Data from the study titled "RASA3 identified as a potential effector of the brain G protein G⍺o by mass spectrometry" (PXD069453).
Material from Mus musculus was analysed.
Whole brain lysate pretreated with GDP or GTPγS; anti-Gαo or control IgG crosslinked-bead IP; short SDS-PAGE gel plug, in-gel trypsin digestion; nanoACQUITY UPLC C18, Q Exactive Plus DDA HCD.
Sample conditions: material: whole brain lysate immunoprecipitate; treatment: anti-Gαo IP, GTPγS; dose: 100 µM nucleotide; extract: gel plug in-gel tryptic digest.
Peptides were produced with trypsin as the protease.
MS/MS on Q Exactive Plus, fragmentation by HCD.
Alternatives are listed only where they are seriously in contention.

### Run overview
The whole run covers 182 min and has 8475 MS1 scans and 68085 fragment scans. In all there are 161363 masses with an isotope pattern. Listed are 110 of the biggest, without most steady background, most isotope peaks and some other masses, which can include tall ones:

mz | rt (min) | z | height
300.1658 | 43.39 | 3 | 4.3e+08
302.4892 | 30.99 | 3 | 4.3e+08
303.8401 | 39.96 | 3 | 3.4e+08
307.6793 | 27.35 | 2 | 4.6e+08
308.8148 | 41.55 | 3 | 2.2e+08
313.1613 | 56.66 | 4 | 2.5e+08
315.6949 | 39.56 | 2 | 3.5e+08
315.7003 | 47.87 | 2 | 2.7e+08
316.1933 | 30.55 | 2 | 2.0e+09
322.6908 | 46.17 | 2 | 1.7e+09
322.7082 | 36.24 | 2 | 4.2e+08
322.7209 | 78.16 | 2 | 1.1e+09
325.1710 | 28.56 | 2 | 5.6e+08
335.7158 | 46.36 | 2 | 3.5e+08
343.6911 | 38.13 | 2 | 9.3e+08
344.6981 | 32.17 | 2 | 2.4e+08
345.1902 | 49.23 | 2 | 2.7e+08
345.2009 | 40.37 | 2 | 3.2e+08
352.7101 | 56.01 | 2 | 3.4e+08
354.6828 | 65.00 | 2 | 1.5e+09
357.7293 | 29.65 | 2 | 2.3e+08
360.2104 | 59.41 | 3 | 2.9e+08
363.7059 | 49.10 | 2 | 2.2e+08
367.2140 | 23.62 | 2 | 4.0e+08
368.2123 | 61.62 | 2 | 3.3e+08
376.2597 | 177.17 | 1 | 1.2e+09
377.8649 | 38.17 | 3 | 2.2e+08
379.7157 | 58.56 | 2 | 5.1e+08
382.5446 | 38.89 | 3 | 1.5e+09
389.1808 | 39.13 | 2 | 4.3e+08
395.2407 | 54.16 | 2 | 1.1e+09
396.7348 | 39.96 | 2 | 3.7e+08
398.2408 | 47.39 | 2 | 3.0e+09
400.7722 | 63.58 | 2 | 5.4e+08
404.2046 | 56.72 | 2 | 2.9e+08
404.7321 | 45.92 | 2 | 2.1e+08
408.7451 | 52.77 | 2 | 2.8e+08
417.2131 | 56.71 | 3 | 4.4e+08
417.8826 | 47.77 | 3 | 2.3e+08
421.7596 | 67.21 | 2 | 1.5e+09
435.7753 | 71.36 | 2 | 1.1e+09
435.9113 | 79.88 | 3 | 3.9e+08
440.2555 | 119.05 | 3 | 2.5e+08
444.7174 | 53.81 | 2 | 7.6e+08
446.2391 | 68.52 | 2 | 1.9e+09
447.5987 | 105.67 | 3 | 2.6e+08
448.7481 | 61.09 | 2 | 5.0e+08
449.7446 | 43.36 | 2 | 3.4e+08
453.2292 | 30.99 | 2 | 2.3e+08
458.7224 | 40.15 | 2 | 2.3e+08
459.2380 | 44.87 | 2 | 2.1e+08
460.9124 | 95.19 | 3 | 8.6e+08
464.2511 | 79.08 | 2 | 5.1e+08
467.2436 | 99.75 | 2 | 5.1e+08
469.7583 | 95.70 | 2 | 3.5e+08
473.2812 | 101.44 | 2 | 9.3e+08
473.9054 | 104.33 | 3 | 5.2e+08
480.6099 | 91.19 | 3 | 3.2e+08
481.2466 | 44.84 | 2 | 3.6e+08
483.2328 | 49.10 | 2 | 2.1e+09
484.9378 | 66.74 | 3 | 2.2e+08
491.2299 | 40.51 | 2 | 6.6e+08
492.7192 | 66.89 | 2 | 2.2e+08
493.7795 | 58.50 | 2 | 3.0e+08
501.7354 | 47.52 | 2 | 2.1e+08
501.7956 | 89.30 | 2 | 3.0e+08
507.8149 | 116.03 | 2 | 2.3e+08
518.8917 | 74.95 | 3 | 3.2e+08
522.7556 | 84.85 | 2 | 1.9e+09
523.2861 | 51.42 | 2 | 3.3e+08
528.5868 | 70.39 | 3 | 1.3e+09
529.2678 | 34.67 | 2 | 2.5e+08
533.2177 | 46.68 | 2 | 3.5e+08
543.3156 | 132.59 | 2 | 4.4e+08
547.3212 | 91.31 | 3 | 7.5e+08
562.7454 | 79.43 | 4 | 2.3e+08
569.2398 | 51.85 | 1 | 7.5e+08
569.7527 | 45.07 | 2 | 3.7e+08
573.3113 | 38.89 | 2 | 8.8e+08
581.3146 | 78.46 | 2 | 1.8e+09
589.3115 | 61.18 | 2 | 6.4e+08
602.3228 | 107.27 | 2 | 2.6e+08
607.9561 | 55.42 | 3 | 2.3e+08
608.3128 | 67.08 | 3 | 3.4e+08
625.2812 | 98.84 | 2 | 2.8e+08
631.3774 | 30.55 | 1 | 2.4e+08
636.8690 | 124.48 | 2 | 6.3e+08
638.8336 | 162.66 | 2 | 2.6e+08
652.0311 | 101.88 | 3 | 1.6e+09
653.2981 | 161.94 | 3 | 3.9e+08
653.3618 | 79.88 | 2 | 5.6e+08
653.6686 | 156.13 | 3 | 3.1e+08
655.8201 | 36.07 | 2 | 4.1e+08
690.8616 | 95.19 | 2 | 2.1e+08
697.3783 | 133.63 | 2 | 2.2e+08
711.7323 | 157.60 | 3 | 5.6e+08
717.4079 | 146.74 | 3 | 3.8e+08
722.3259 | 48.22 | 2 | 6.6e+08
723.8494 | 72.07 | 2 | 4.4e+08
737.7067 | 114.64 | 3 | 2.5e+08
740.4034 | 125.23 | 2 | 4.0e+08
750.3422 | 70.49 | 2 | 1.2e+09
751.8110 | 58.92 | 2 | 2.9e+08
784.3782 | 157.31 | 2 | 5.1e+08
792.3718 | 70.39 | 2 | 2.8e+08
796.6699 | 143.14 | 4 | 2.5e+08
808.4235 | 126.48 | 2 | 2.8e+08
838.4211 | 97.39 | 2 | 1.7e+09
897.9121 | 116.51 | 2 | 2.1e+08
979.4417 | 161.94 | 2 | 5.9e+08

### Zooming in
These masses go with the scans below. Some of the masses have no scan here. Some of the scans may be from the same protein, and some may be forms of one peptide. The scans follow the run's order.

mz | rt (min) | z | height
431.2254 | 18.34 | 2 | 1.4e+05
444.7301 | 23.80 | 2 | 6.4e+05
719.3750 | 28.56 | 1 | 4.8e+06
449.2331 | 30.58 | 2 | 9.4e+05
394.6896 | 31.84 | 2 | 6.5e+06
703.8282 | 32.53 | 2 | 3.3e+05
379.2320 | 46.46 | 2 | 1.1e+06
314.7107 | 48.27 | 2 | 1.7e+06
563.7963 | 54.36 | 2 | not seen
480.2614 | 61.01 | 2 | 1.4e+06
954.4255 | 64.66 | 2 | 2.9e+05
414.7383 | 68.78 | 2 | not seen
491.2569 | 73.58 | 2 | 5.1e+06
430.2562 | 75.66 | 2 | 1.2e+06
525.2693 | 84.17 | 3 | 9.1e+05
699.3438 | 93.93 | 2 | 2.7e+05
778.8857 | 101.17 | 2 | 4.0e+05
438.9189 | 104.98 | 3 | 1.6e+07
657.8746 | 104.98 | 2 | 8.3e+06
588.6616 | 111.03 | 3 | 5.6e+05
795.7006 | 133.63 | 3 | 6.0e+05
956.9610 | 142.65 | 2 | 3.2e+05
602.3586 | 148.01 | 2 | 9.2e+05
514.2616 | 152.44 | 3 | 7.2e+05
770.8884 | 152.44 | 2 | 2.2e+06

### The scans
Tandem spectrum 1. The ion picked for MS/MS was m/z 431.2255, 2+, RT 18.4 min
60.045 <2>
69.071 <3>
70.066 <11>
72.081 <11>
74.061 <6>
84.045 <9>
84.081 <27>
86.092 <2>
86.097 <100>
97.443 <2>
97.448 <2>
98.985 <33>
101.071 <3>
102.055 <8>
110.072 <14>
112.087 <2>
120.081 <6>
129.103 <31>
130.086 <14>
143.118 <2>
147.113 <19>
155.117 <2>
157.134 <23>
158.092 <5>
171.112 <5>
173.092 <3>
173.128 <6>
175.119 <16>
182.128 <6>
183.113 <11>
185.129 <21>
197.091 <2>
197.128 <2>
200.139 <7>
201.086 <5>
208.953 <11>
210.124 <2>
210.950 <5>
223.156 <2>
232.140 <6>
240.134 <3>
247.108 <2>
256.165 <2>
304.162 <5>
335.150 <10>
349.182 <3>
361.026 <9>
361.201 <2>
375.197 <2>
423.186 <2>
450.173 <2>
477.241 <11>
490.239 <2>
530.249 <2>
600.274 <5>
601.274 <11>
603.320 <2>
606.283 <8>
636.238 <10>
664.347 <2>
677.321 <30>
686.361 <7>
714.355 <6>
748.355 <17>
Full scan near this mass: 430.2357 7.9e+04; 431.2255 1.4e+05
Annotation: y1 = 175.119, y3 = 349.182, y4 = 477.241, y5 = 606.283, y6 = 677.321, y7 = 748.355, b2 = 185.129, b3 = 256.165, y1-NH3 = 158.092, a2 = 157.134, imm S = 60.045, imm E-H2O = 84.045, imm L/I = 86.097, imm Q = 101.071, imm E = 102.055, imm R-NH3 = 112.087
Match: IAAEQSSR
ID confidence: 0.99

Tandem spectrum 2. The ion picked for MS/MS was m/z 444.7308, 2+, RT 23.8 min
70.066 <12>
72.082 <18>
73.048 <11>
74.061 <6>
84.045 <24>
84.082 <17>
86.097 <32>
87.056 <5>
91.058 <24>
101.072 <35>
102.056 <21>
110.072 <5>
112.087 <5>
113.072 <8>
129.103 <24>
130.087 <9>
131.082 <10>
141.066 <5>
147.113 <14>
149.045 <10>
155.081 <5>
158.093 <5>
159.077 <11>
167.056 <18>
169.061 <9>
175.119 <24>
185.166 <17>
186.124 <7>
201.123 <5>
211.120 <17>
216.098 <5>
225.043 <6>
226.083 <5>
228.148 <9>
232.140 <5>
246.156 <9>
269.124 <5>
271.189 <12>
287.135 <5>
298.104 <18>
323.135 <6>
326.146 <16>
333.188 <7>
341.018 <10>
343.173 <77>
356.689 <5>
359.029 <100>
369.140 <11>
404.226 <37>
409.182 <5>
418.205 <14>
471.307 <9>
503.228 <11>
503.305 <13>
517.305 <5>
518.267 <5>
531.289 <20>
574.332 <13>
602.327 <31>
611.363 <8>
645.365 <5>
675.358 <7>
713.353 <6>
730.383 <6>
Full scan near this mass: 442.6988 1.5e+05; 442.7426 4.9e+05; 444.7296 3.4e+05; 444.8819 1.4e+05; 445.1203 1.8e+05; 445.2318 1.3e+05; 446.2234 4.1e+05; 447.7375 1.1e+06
Annotation: y1 = 175.119, y3 = 418.205, y4 = 531.289, y5 = 602.327, y6 = 730.383, b2 = 159.077, b3 = 287.135, y1-NH3 = 158.093, y6-NH3 = 713.353, y6-H2O++ = 356.689, b2-H2O = 141.066, b3-H2O = 269.124, a2 = 131.082, imm E-H2O = 84.045, imm L/I = 86.097, imm N = 87.056, imm Q = 101.072, imm E = 102.056, imm R-NH3 = 112.087
Match: ASQALNER
ID confidence: 0.99

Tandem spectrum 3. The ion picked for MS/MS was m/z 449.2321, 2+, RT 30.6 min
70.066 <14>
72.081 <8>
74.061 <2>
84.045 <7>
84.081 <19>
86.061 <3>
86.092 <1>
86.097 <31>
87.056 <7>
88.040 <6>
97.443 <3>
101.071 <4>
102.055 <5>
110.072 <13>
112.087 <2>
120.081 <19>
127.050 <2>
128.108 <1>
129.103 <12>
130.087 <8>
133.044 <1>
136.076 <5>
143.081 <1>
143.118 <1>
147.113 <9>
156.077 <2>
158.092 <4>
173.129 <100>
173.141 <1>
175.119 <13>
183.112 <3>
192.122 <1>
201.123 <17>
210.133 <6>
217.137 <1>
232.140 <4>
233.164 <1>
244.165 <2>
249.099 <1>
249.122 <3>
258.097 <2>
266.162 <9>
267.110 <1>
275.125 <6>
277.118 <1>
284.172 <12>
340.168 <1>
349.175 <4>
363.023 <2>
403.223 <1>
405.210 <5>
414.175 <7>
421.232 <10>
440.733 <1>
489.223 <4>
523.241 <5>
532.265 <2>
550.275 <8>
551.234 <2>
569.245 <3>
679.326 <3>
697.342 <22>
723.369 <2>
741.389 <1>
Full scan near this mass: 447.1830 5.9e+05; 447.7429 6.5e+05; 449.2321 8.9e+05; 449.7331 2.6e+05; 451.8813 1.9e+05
Annotation: y1 = 147.113, y2 = 284.172, y3 = 421.232, y4 = 550.275, y5 = 697.342, y5++ = 349.175, b2 = 201.123, y1-H2O = 129.103, y1-NH3 = 130.087, y2-H2O = 266.162, y3-H2O = 403.223, y4-H2O = 532.265, y5-H2O = 679.326, y5-H2O++ = 340.168, b2-H2O = 183.112, a2 = 173.129, int EH-H2O = 249.099, int FE-CO = 249.122, int EH = 267.110, int HH = 275.125, int FE = 277.118, int FEH = 414.175, int FEHH = 551.234, imm E-H2O = 84.045, imm K-NH3 = 84.081, imm L/I = 86.097, imm E = 102.055, imm H = 110.072, imm F = 120.081
Match: SLFEHHK
ID confidence: 0.99

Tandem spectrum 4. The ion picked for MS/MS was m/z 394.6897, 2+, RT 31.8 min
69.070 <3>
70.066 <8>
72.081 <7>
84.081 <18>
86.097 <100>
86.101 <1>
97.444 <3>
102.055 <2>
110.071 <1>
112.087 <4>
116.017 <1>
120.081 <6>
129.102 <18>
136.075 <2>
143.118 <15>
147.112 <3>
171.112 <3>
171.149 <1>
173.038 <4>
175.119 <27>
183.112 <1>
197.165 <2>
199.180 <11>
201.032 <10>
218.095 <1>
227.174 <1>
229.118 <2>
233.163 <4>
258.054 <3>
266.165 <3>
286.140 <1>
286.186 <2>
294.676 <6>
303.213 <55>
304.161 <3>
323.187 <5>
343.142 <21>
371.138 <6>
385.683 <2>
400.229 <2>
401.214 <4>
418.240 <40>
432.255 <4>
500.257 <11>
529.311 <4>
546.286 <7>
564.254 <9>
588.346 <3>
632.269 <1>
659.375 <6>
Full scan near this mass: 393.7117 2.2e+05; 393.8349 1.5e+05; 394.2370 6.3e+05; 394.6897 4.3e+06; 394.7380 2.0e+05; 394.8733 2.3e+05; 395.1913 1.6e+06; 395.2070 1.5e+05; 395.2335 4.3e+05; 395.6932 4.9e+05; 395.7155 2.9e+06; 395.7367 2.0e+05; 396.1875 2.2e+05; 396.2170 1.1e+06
Annotation: y1 = 175.119, y2 = 303.213, y3 = 418.240, y4++ = 266.165, y5 = 588.346, y5++ = 294.676, y6++ = 323.187, b2 = 201.032, b3 = 258.054, b4 = 371.138, y2-NH3 = 286.186, y3-H2O = 400.229, y3-NH3 = 401.214, a1 = 116.017, a2 = 173.038, a4 = 343.142, precursor-H2O++ = 385.683, int GI-CO = 143.118, int GI = 171.112, int ID = 229.118, int GID = 286.140, imm K-NH3 = 84.081, imm L/I = 86.097, imm R-NH3 = 112.087
Match: C(pyrocam)GGIDKR
ID confidence: 0.90

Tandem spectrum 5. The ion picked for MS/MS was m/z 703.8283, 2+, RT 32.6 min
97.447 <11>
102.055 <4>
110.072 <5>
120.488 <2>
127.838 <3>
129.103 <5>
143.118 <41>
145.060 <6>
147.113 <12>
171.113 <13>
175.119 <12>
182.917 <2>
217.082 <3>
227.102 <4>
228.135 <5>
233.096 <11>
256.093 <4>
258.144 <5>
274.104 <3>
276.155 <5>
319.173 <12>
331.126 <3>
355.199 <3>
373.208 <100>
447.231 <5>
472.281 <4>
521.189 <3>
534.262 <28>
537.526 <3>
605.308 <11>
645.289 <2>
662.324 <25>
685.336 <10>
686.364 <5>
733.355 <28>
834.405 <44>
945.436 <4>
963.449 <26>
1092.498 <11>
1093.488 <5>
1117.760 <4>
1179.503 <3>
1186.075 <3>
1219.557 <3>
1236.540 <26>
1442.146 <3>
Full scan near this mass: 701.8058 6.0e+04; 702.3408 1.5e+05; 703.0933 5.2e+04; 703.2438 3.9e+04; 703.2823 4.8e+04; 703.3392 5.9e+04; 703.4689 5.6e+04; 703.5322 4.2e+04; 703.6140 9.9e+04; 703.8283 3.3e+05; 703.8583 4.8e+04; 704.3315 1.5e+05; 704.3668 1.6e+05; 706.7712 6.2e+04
Annotation: y1 = 175.119, y3 = 319.173, y4 = 447.231, y5 = 534.262, y6 = 662.324, y7 = 733.355, y8 = 834.405, y9 = 963.449, y10 = 1092.498, y12 = 1236.540, b2 = 171.113, b3 = 228.135, y6-NH3 = 645.289, y9-H2O = 945.436, a2 = 143.118, int GS = 145.060, int SE = 217.082, int GSE-H2O = 256.093, int IGS = 258.144, int GSE = 274.104, imm E = 102.055
Match: GIGSEETAQSQGSR
ID confidence: 0.99

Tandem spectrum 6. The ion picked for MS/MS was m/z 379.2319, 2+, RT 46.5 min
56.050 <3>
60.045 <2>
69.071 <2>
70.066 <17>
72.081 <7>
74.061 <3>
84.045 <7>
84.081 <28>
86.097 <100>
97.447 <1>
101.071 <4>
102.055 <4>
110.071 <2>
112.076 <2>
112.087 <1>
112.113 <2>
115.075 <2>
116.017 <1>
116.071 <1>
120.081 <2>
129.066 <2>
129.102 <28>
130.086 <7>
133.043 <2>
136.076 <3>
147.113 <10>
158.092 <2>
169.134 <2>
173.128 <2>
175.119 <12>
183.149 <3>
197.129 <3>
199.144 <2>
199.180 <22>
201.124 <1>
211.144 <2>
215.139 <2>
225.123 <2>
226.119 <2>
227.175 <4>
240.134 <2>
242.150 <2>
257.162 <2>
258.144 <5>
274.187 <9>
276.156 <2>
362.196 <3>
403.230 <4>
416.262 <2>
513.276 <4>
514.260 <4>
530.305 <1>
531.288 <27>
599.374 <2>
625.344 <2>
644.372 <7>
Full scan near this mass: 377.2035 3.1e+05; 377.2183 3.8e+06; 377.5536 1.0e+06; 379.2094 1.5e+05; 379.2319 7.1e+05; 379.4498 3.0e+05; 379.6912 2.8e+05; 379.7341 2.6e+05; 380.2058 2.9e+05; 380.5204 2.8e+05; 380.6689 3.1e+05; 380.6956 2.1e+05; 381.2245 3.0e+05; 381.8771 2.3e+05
Annotation: y1 = 147.113, y5 = 403.230, y6 = 531.288, y7 = 644.372, b2 = 227.175, y1-H2O = 129.102, y1-NH3 = 130.086, y2-NH3 = 201.124, y3-H2O = 257.162, y3-NH3 = 258.144, y6-NH3 = 514.260, a2 = 199.180, int AG = 129.066, int LQ = 242.150, imm Q-NH3 = 84.045, imm K-NH3 = 84.081, imm L/I = 86.097, imm Q = 101.071
Match: LLQAGGAK
ID confidence: 0.75

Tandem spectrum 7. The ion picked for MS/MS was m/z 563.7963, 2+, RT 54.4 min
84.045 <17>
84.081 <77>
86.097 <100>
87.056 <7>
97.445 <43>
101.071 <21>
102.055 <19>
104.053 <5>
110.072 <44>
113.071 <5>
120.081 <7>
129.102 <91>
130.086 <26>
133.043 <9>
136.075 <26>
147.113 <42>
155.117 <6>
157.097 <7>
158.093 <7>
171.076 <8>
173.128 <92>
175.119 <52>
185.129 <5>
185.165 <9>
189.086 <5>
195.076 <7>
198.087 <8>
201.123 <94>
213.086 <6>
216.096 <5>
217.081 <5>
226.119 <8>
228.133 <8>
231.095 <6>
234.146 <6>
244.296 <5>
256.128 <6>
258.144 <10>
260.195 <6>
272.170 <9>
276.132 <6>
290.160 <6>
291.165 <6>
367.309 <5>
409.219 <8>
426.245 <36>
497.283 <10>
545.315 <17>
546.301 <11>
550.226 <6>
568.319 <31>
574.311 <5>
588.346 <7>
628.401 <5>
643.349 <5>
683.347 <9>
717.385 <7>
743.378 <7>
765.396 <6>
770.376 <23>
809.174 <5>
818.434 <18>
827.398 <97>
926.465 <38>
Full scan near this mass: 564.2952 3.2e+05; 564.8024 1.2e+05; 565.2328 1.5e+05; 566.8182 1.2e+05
Annotation: y1 = 175.119, y2 = 272.170, y4 = 426.245, y5 = 497.283, y6 = 568.319, y7 = 683.347, y8 = 770.376, y9 = 827.398, y10 = 926.465, b2 = 201.123, y1-NH3 = 158.093, y4-NH3 = 409.219, a2 = 173.128, int VG-CO = 129.102, int VG = 157.097, int APG = 226.119, imm L/I = 86.097
Match: SLVGSDAAPGPR
ID confidence: 0.99

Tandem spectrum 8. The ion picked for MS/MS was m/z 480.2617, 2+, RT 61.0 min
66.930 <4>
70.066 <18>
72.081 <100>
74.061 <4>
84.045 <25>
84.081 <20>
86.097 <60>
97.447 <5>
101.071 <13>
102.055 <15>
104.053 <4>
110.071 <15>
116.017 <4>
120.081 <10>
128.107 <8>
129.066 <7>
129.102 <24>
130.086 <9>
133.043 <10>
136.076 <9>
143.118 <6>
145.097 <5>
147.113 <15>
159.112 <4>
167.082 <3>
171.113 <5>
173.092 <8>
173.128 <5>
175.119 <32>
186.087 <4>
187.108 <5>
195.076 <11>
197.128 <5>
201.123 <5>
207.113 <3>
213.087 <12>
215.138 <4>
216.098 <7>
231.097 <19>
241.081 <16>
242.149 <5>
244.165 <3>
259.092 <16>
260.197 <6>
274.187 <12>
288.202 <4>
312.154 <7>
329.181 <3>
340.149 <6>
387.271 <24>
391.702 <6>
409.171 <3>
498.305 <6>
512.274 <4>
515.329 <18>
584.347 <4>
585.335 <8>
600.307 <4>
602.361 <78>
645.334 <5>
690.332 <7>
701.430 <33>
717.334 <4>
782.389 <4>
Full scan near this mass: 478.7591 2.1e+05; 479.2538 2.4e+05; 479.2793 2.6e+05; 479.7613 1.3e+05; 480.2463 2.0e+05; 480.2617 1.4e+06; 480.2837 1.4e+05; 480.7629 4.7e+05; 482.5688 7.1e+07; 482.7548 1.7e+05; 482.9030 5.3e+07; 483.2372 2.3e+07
Annotation: y1 = 175.119, y2 = 274.187, y3 = 387.271, y4 = 515.329, y5 = 602.361, y6 = 701.430, b2 = 259.092, y4-NH3 = 498.305, y5-H2O = 584.347, y5-NH3 = 585.335, b2-H2O = 241.081, b3-H2O = 340.149, a1 = 102.055, a2 = 231.097, int VS-CO = 159.112, int VS = 187.108, int SQ = 216.098, int QL = 242.149, int SQL = 329.181, imm V = 72.081, imm E-H2O = 84.045, imm L/I = 86.097, imm Q = 101.071
Match: EEVSQLVR
ID confidence: 0.99

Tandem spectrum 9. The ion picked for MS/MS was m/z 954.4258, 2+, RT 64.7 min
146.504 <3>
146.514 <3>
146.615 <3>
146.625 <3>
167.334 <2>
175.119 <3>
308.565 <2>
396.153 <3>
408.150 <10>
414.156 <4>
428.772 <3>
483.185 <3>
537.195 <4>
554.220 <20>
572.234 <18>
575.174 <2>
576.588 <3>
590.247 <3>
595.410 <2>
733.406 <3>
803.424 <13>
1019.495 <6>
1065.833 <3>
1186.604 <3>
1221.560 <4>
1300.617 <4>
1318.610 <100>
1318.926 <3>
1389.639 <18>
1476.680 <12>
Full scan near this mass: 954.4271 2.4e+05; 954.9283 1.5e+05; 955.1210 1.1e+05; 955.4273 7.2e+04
Annotation: y1 = 175.119, y7 = 803.424, y9 = 1019.495, y11 = 1221.560, y12 = 1318.610, y13 = 1389.639, y14 = 1476.680, b7 = 590.247, b5-H2O = 414.156, b7-H2O = 572.234
Match: GSGTESAPSDTDASLEVER
ID confidence: 0.90

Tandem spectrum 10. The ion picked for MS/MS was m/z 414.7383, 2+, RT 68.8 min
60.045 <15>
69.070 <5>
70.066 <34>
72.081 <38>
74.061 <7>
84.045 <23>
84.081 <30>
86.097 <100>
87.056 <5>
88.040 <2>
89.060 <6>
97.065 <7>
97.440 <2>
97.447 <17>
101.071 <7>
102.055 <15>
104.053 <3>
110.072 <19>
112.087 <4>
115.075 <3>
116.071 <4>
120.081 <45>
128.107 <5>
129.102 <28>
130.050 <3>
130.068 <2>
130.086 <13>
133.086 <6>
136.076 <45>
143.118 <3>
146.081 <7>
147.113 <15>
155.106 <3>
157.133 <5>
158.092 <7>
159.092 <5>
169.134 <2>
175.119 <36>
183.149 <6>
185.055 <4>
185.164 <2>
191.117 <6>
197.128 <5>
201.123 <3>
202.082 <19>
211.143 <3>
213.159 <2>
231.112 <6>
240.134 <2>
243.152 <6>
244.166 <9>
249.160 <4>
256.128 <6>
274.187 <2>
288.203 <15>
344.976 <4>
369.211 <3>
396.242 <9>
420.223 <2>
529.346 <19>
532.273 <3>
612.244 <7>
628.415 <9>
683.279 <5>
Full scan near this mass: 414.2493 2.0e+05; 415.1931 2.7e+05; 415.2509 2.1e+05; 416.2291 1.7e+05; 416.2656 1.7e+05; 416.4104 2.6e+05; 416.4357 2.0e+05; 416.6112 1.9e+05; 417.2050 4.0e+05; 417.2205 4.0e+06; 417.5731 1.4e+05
Annotation: -
Match: no confident match

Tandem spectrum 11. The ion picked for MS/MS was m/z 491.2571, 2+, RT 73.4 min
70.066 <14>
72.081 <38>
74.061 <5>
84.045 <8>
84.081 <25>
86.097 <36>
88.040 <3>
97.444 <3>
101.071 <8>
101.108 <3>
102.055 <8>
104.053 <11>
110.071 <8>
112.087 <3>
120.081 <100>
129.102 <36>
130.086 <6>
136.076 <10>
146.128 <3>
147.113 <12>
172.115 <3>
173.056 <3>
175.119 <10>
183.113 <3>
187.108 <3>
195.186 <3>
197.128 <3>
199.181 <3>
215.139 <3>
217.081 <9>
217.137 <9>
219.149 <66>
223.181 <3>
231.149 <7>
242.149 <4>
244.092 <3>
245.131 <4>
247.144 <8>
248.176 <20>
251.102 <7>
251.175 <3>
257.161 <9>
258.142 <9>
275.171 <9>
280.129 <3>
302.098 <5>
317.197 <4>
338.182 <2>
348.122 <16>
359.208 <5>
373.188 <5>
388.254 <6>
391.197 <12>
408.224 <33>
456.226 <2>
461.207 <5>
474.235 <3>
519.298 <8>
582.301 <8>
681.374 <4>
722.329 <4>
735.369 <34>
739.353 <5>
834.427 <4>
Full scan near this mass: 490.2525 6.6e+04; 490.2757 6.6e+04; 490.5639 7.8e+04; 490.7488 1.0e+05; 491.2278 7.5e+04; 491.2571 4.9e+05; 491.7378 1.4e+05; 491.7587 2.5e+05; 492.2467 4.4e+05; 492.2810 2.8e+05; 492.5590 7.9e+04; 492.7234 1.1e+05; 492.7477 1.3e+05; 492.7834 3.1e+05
Annotation: y1 = 147.113, y2 = 275.171, y3 = 388.254, y4 = 519.298, y6 = 735.369, b2 = 247.144, y1-H2O = 129.102, y1-NH3 = 130.086, y2-H2O = 257.161, y2-NH3 = 258.142, a2 = 219.149, int VS = 187.108, int SE = 217.081, int ML-CO = 217.137, int LQ = 242.149, int ML = 245.131, int SEM = 348.122, int MLQ = 373.188, int SEML = 461.207, imm V = 72.081, imm E-H2O = 84.045, imm K-NH3 = 84.081, imm L/I = 86.097, imm Q = 101.071, imm K = 101.108, imm E = 102.055, imm M = 104.053, imm F = 120.081
Match: FVSEMLQK
ID confidence: 0.99

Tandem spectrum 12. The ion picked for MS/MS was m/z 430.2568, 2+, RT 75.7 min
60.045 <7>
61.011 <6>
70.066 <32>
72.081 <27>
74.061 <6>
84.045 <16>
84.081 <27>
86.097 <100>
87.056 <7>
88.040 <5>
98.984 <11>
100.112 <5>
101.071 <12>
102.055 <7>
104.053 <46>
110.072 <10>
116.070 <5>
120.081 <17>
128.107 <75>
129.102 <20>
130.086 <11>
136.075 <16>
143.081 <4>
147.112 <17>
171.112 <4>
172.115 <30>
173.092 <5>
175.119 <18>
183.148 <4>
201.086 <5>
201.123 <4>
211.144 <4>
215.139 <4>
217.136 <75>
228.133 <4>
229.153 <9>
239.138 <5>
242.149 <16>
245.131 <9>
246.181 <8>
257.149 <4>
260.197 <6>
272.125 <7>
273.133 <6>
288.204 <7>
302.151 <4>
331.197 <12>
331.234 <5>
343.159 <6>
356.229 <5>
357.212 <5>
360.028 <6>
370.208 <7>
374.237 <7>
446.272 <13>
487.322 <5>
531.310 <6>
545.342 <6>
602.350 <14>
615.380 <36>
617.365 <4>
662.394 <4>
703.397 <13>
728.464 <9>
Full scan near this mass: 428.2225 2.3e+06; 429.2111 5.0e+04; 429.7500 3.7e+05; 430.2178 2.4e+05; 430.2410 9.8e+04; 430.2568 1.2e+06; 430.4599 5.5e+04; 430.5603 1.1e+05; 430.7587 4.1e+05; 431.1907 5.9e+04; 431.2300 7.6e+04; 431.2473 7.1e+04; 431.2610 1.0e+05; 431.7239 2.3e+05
Annotation: y1 = 147.112, y2 = 246.181, y3 = 374.237, y4 = 487.322, y6 = 615.380, y7 = 728.464, b2 = 245.131, b3 = 302.151, y1-H2O = 129.102, y1-NH3 = 130.086, y2-NH3 = 229.153, y3-H2O = 356.229, y3-NH3 = 357.212, a2 = 217.136, int LG = 171.112, int QV = 228.133, int IQ = 242.149, int GAIQ = 370.208, imm V = 72.081, imm Q-NH3 = 84.045, imm K-NH3 = 84.081, imm L/I = 86.097, imm Q = 101.071, imm M = 104.053
Match: MLGAIQVK
ID confidence: 0.99

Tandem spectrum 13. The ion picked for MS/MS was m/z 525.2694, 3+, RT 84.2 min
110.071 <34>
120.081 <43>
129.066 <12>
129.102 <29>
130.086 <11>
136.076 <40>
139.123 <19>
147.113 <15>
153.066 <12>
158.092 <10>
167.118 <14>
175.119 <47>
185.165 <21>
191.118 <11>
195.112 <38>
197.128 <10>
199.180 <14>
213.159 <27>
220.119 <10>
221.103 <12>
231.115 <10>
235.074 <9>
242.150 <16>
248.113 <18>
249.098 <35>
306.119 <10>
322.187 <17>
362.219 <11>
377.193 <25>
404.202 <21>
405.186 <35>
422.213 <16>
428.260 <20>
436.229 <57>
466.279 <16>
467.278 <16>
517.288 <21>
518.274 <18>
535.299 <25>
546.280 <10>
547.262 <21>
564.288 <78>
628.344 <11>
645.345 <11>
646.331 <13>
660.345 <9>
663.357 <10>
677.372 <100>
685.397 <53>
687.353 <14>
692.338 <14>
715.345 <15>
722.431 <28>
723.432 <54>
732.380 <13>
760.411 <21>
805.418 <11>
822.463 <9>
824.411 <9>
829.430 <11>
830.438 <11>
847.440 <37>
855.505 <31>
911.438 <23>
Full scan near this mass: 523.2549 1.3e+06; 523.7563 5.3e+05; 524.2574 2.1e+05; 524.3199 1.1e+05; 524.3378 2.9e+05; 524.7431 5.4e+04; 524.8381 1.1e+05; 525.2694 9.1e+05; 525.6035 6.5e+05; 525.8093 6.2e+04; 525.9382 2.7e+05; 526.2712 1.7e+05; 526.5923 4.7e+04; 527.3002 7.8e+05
Annotation: y1 = 175.119, y2 = 322.187, y3 = 436.229, y4 = 564.288, y5 = 677.372, y6 = 824.411, y7 = 911.438, b4 = 422.213, b5 = 535.299, b6 = 663.357, y1-NH3 = 158.092, y4-H2O = 546.280, y4-NH3 = 547.262, y5-NH3 = 660.345, y6-CH4SO = 760.411, y7-CH4SO = 847.440, b2-H2O = 248.113, b2-NH3 = 249.098, b3-NH3 = 306.119, b4-H2O = 404.202, b4-NH3 = 405.186, b5-H2O = 517.288, b5-NH3 = 518.274, b6-H2O = 645.345, b6-NH3 = 646.331, b7-H2O = 732.380, int VL-CO = 185.165, int VL = 213.159, int SM(ox) = 235.074, int LQ = 242.150, imm H = 110.071, imm F = 120.081
Match: QHGVLQSM(ox)LQNFR
ID confidence: 0.99

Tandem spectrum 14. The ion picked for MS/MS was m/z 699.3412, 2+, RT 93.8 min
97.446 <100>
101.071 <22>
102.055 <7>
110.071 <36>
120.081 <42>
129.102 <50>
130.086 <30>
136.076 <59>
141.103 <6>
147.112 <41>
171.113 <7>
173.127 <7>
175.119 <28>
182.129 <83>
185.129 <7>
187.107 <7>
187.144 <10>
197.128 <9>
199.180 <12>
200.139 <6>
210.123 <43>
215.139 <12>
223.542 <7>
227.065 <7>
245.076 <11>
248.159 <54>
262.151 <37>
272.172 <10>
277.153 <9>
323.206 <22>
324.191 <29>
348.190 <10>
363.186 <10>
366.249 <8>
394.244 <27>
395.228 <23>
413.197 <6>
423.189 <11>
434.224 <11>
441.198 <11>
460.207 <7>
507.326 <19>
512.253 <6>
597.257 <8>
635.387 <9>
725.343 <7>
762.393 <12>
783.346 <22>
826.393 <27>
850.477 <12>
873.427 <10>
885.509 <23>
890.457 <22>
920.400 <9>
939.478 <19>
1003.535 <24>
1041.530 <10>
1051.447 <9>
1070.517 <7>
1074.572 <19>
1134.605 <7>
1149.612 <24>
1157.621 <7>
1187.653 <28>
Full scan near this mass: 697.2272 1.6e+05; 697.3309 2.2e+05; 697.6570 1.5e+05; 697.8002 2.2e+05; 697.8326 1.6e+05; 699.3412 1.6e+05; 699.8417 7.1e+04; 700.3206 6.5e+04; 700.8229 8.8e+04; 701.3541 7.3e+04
Annotation: y1 = 147.112, y6 = 725.343, y7 = 826.393, y8 = 939.478, b2 = 245.076, y1-H2O = 129.102, y1-NH3 = 130.086, y9-NH3++ = 512.253, b2-H2O = 227.065, b4-H2O = 441.198, a1 = 102.055, imm Q = 101.071, imm F = 120.081
Match: EDLTLTTSDFQK
ID confidence: 0.90

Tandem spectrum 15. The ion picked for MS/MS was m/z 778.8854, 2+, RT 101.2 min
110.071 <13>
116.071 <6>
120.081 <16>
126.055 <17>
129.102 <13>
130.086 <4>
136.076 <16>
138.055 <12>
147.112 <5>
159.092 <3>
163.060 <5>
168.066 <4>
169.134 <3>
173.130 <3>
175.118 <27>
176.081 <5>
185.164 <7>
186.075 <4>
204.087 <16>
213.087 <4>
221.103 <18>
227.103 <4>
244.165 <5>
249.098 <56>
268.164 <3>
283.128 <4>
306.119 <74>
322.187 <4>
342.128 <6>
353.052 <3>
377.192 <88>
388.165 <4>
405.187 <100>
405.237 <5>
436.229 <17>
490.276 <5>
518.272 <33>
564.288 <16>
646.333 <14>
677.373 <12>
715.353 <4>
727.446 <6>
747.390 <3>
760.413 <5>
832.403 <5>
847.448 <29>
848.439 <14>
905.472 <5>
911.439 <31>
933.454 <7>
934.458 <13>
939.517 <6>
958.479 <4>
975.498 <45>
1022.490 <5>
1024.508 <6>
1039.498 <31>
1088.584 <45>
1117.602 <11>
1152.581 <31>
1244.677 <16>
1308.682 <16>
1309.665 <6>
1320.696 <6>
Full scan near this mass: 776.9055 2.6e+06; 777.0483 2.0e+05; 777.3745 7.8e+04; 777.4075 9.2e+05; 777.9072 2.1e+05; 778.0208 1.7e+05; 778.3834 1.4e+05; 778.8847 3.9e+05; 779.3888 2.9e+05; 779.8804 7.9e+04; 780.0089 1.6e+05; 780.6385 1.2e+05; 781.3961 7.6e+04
Compared with scan 13, this peptide measures about 17.03 Da lighter. Shared peaks include that scan's y1, y2, y3, y4, y5 and y7. Shifted by that mass: scan 13's b4 to 405.187, b5 to 518.272, b6 to 646.333.
Annotation: y1 = 175.118, y2 = 322.187, y3 = 436.229, y4 = 564.288, y5 = 677.373, y7 = 911.439, y8 = 1039.498, y9 = 1152.581, y11 = 1308.682, b2 = 249.098, b3 = 306.119, b4 = 405.187, b5 = 518.272, b6 = 646.333, y6-CH4SO = 760.413, y8-CH4SO = 975.498, y9-CH4SO = 1088.584, y11-CH4SO = 1244.677, b4-NH3 = 388.165, b7-H2O = 715.353, a2 = 221.103, a4 = 377.192, a5 = 490.276, imm H = 110.071, imm F = 120.081
Match: (pyro)-QHGVLQSM(ox)LQNFR
ID confidence: 0.99

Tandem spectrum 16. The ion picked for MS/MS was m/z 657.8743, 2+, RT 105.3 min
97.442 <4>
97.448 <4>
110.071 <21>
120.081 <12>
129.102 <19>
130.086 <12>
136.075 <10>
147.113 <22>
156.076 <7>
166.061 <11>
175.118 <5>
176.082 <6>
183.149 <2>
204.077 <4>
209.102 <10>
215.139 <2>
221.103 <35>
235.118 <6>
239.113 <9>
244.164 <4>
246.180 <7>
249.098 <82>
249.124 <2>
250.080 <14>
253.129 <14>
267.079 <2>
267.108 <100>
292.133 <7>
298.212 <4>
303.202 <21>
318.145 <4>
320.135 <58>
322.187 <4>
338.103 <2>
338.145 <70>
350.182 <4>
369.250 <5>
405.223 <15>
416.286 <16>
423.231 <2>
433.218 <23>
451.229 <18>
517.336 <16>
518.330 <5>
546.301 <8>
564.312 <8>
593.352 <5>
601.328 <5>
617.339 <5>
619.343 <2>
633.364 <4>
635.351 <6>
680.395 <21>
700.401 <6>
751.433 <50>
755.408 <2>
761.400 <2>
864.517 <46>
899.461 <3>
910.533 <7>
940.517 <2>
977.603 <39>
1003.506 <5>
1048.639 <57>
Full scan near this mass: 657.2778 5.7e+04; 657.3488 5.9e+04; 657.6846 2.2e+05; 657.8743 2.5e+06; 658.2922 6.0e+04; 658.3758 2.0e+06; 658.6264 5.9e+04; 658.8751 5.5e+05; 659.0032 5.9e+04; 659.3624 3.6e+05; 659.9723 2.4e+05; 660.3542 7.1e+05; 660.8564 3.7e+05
Annotation: y1 = 147.113, y2 = 246.180, y3 = 303.202, y4 = 416.286, y5 = 517.336, y6 = 680.395, y7 = 751.433, y8 = 864.517, y9 = 977.603, y10 = 1048.639, y11++ = 593.352, b2 = 267.108, b3 = 338.145, b4 = 451.229, b5 = 564.312, b6 = 635.351, b8 = 899.461, y1-H2O = 129.102, y1-NH3 = 130.086, b2-H2O = 249.098, b3-H2O = 320.135, b4-H2O = 433.218, b5-H2O = 546.301, b6-H2O = 617.339, a2 = 239.113, a4 = 423.231, int HA = 209.102, int TL = 215.139, int ALL = 298.212, int HAL = 322.187, int ALLA = 369.250, imm H = 110.071, imm Y = 136.075
Match: EHALLAYTLGVK
ID confidence: 0.99

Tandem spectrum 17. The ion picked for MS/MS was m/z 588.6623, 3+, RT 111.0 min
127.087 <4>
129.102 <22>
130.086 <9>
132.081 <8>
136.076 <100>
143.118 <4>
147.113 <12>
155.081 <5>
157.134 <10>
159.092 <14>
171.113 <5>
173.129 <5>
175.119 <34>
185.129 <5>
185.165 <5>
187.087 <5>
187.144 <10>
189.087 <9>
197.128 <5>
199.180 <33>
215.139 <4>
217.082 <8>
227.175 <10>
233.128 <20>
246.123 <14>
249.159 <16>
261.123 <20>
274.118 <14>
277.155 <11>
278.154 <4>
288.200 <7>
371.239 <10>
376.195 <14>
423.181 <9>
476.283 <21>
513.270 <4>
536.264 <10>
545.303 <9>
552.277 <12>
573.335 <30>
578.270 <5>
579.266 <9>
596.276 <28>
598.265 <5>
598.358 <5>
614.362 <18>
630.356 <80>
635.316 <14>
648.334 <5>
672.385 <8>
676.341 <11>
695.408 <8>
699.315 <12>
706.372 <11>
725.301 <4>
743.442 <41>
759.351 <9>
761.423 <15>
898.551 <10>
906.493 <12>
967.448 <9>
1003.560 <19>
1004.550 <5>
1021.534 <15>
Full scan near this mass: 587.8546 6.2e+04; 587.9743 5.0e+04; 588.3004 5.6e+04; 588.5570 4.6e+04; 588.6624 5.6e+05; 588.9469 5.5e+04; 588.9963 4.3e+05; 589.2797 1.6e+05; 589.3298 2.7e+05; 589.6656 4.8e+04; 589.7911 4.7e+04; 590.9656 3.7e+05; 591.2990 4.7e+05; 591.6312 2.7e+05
Annotation: y1 = 175.119, y2 = 288.200, y4 = 476.283, y5 = 573.335, y6 = 630.356, y7 = 743.442, y8 = 906.493, y9 = 1003.560, b5 = 598.358, b6 = 761.423, b8 = 1021.534, y3-H2O = 371.239, int GP-CO = 127.087, int LG-CO = 143.118, int GP = 155.081, int LG = 171.113, int TL-CO = 187.144, int ST = 189.087, int TL-H2O = 197.128, int TL = 215.139, int YP-CO = 233.128, int LY-CO = 249.159, int YP = 261.123, int LY = 277.155, imm Y = 136.076
Match: LKENLYPYLGPSTLR
ID confidence: 0.99

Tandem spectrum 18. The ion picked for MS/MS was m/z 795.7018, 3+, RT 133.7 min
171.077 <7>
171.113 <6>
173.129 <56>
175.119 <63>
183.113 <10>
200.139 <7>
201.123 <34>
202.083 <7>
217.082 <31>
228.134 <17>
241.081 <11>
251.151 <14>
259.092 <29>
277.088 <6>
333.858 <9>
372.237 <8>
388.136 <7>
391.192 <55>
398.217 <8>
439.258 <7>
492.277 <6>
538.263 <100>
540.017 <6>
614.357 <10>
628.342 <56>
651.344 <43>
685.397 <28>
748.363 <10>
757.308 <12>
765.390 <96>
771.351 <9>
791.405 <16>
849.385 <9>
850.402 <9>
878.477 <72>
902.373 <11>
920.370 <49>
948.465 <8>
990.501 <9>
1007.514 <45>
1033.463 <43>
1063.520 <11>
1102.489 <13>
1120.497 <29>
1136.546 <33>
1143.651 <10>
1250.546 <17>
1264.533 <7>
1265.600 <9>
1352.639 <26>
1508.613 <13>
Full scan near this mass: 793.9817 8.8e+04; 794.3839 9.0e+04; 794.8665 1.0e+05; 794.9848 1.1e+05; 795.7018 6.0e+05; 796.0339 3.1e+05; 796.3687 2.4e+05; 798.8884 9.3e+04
Annotation: y1 = 175.119, y3 = 391.192, y4 = 538.263, y5 = 651.344, y6 = 765.390, y7 = 878.477, y8 = 1007.514, y9 = 1136.546, y10 = 1265.600, y11 = 1352.639, b2 = 201.123, b7 = 757.308, b8 = 920.370, b9 = 1033.463, b10 = 1120.497, y6-NH3 = 748.363, y8-NH3 = 990.501, b2-H2O = 183.113, b8-H2O = 902.373, b10-H2O = 1102.489, a2 = 173.129, int LN-CO = 200.139, int SE = 217.082, int LN = 228.134, int EE-H2O = 241.081, int EE = 259.092, int EEE = 388.136
Match: TVMAHGC(cam)YLSEEELNIFSER
ID confidence: 0.99

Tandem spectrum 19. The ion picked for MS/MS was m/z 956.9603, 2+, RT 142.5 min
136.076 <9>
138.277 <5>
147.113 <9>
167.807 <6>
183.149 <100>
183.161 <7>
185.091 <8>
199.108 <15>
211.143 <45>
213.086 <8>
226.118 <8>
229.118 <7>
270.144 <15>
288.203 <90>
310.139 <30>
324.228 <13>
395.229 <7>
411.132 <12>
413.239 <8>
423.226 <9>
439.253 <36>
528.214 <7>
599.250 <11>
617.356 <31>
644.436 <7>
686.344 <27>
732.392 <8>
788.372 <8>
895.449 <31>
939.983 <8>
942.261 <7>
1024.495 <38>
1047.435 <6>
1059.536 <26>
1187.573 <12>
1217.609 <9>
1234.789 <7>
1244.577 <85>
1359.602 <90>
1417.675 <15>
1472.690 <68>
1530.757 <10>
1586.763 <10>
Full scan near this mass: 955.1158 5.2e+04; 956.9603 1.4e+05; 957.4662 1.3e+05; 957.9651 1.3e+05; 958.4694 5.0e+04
Annotation: y2 = 288.203, y5 = 617.356, y6 = 732.392, y7 = 895.449, y8 = 1024.495, y10 = 1244.577, y11 = 1359.602, y12 = 1472.690, b2-H2O = 213.086, b3-H2O = 310.139, b4-H2O = 423.226, int PI-CO = 183.149, int TP = 199.108, int PI = 211.143, int LD = 229.118, int PIL = 324.228, int PILD = 439.253, imm Y = 136.076
Match: ETPILDGYEYDITDLR
ID confidence: 0.99

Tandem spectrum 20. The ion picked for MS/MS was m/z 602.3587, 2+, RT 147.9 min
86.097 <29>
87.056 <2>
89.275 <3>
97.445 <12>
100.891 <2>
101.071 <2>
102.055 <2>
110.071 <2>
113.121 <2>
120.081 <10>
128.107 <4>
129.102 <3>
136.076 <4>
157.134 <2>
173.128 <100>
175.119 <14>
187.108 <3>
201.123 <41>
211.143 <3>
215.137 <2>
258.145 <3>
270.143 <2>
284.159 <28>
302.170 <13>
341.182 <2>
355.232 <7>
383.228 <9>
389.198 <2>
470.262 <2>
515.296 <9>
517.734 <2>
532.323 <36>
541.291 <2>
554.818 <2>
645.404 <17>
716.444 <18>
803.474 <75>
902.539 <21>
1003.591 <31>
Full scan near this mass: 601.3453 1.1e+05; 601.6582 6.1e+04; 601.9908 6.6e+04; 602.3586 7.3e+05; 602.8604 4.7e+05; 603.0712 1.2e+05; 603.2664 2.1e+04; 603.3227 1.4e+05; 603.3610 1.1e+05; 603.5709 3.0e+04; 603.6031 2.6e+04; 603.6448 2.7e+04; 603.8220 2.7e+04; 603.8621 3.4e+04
Annotation: y1 = 175.119, y4 = 532.323, y5 = 645.404, y6 = 716.444, y7 = 803.474, y8 = 902.539, y9 = 1003.591, b2 = 201.123, b3 = 302.170, y4-NH3 = 515.296, b3-H2O = 284.159, b4-H2O = 383.228, b5-H2O = 470.262, b6-H2O = 541.291, a2 = 173.128, int VS = 187.108, int LP = 211.143, int IT = 215.137, int VSA = 258.145, imm L/I = 86.097, imm F = 120.081
Match: SITVSALPFLR
ID confidence: 0.99

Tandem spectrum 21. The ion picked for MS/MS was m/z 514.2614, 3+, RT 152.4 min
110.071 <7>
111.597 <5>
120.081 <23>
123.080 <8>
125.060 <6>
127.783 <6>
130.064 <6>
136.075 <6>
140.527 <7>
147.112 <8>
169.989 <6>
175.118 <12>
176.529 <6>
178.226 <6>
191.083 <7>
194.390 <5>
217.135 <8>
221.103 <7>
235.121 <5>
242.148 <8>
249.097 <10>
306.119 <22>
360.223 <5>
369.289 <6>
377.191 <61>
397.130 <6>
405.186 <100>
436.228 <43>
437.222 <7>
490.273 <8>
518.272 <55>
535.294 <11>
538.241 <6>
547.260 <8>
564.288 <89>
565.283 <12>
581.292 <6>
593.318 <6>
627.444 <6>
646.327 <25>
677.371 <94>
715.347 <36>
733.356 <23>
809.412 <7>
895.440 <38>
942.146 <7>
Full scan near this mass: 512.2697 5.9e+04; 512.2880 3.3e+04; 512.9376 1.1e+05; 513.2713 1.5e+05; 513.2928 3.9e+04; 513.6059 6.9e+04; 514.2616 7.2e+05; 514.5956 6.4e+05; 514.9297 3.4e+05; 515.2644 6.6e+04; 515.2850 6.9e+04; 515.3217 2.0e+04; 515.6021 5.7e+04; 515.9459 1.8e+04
Compared with scan 15, the neutral mass is about 15.99 Da lighter. The peaks in common include scan 15's b3, b4, b5, b6, y1, y3, y4 and y5. Shifted by that mass: scan 15's y7 to 895.440.
Annotation: y1 = 175.118, y3 = 436.228, y4 = 564.288, y5 = 677.371, y7 = 895.440, b2 = 249.097, b3 = 306.119, b4 = 405.186, b5 = 518.272, b6 = 646.327, b7 = 733.356, y4-NH3 = 547.260, b7-H2O = 715.347, a2 = 221.103, a4 = 377.191, a5 = 490.273, int LQ = 242.148, imm H = 110.071, imm F = 120.081
Match: (pyro)-QHGVLQSMLQNFR
ID confidence: 0.99

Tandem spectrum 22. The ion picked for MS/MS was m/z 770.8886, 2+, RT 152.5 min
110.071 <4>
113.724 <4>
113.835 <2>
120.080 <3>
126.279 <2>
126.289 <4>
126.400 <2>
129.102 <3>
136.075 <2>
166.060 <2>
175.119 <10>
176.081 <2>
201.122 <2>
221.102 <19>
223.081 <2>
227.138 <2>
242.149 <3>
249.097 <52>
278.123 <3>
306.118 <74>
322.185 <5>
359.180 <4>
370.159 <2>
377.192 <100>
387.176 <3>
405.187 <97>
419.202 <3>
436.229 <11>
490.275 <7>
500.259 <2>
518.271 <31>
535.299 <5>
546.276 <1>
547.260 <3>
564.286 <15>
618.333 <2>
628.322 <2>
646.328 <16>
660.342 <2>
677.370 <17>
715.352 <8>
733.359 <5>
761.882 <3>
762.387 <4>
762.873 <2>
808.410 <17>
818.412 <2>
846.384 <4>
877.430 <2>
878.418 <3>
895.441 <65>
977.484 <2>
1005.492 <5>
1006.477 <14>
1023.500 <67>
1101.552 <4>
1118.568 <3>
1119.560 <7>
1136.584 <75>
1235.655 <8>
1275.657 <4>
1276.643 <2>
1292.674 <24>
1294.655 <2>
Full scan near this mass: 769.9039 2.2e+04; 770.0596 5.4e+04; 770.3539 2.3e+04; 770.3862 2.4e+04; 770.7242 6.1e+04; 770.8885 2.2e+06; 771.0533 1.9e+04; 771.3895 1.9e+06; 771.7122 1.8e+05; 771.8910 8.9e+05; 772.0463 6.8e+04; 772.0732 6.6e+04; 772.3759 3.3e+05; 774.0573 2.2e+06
The same neutral mass as scan 21, in a different charge state and at about the same time. The peaks in common include that scan's b5, b6, b7, y1, y3, y4, y5 and y7.
Annotation: y1 = 175.119, y2 = 322.185, y3 = 436.229, y4 = 564.286, y5 = 677.370, y6 = 808.410, y7 = 895.441, y8 = 1023.500, y9 = 1136.584, y10 = 1235.655, y10++ = 618.333, y11 = 1292.674, b2 = 249.097, b3 = 306.118, b4 = 405.187, b5 = 518.271, b6 = 646.328, b7 = 733.359, b9 = 977.484, y3-NH3 = 419.202, y4-H2O = 546.276, y4-NH3 = 547.260, y5-NH3 = 660.342, y7-H2O = 877.430, y7-NH3 = 878.418, y8-H2O = 1005.492, y8-NH3 = 1006.477, y9-H2O = 1118.568, y9-NH3 = 1119.560, y11-NH3 = 1275.657, b4-H2O = 387.176, b5-H2O = 500.259, b6-H2O = 628.322, b7-H2O = 715.352, b8-H2O = 846.384, a2 = 221.102, a3 = 278.123, a4 = 377.192, a5 = 490.275, precursor-H2O++ = 761.882, int LQ = 242.149, imm H = 110.071, imm F = 120.080, precursor-H2O++ isotope = 762.387
Match: (pyro)-QHGVLQSMLQNFR
ID confidence: 0.99

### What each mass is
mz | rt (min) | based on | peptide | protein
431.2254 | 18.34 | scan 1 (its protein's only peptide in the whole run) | IAAEQSSR | Rpn2 (rests on one peptide)
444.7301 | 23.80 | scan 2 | ASQALNER | Stxbp6
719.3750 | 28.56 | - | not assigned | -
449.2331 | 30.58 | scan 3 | SLFEHHK | Ppfia4 (or a close relative)
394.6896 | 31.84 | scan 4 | C(pyrocam)GGIDKR | Eef1a1 (or a close relative)
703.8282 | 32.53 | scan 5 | GIGSEETAQSQGSR | Hecw1
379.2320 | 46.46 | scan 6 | LLQAGGAK (uncertain) | -
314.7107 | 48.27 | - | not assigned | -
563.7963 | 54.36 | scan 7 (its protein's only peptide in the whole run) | SLVGSDAAPGPR | C1qtnf4 (rests on one peptide)
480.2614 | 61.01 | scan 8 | EEVSQLVR | Trim46
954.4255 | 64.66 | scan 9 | GSGTESAPSDTDASLEVER | Tecpr1
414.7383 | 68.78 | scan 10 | not assigned | -
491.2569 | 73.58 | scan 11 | FVSEMLQK | Gda
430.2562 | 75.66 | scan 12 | MLGAIQVK | Stxbp6
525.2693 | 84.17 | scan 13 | QHGVLQSM(ox)LQNFR | Gprin3
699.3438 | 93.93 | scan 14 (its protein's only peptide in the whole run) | EDLTLTTSDFQK | Pex1 (rests on one peptide)
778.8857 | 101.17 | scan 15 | (pyro)-QHGVLQSM(ox)LQNFR | Gprin3
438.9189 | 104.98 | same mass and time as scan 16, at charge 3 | EHALLAYTLGVK | Eef1a1 (or a close relative)
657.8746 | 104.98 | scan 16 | EHALLAYTLGVK | Eef1a1 (or a close relative)
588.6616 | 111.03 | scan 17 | LKENLYPYLGPSTLR | Vps45
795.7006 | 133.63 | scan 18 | TVMAHGC(cam)YLSEEELNIFSER | Gda
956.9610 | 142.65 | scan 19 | ETPILDGYEYDITDLR | Astn1
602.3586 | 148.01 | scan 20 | SITVSALPFLR | Astn1
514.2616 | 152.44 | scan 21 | (pyro)-QHGVLQSMLQNFR | Gprin3
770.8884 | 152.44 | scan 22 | (pyro)-QHGVLQSMLQNFR | Gprin3

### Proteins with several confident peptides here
- Scans 2 and 12: 2 peptides of Syntaxin-binding protein 6 (Stxbp6, Q3TYA4). These scans cover residues 19-26 and 169-176 of its 210 residues.
- Scans 4 and 16: 2 peptides of Elongation factor 1-alpha 1 (Eef1a1, P10126). These scans cover residues 31-37 and 135-146 of its 462 residues. Each could also come from a close relative.
- Scans 11 and 18: 2 peptides of Guanine deaminase (Gda, Q9R111). These scans cover residues 194-201 and 275-294 of its 454 residues.
- Scans 19 and 20: 2 peptides of Astrotactin-1 (Astn1, Q61137). These scans cover residues 39-49 and 235-250 of its 1302 residues.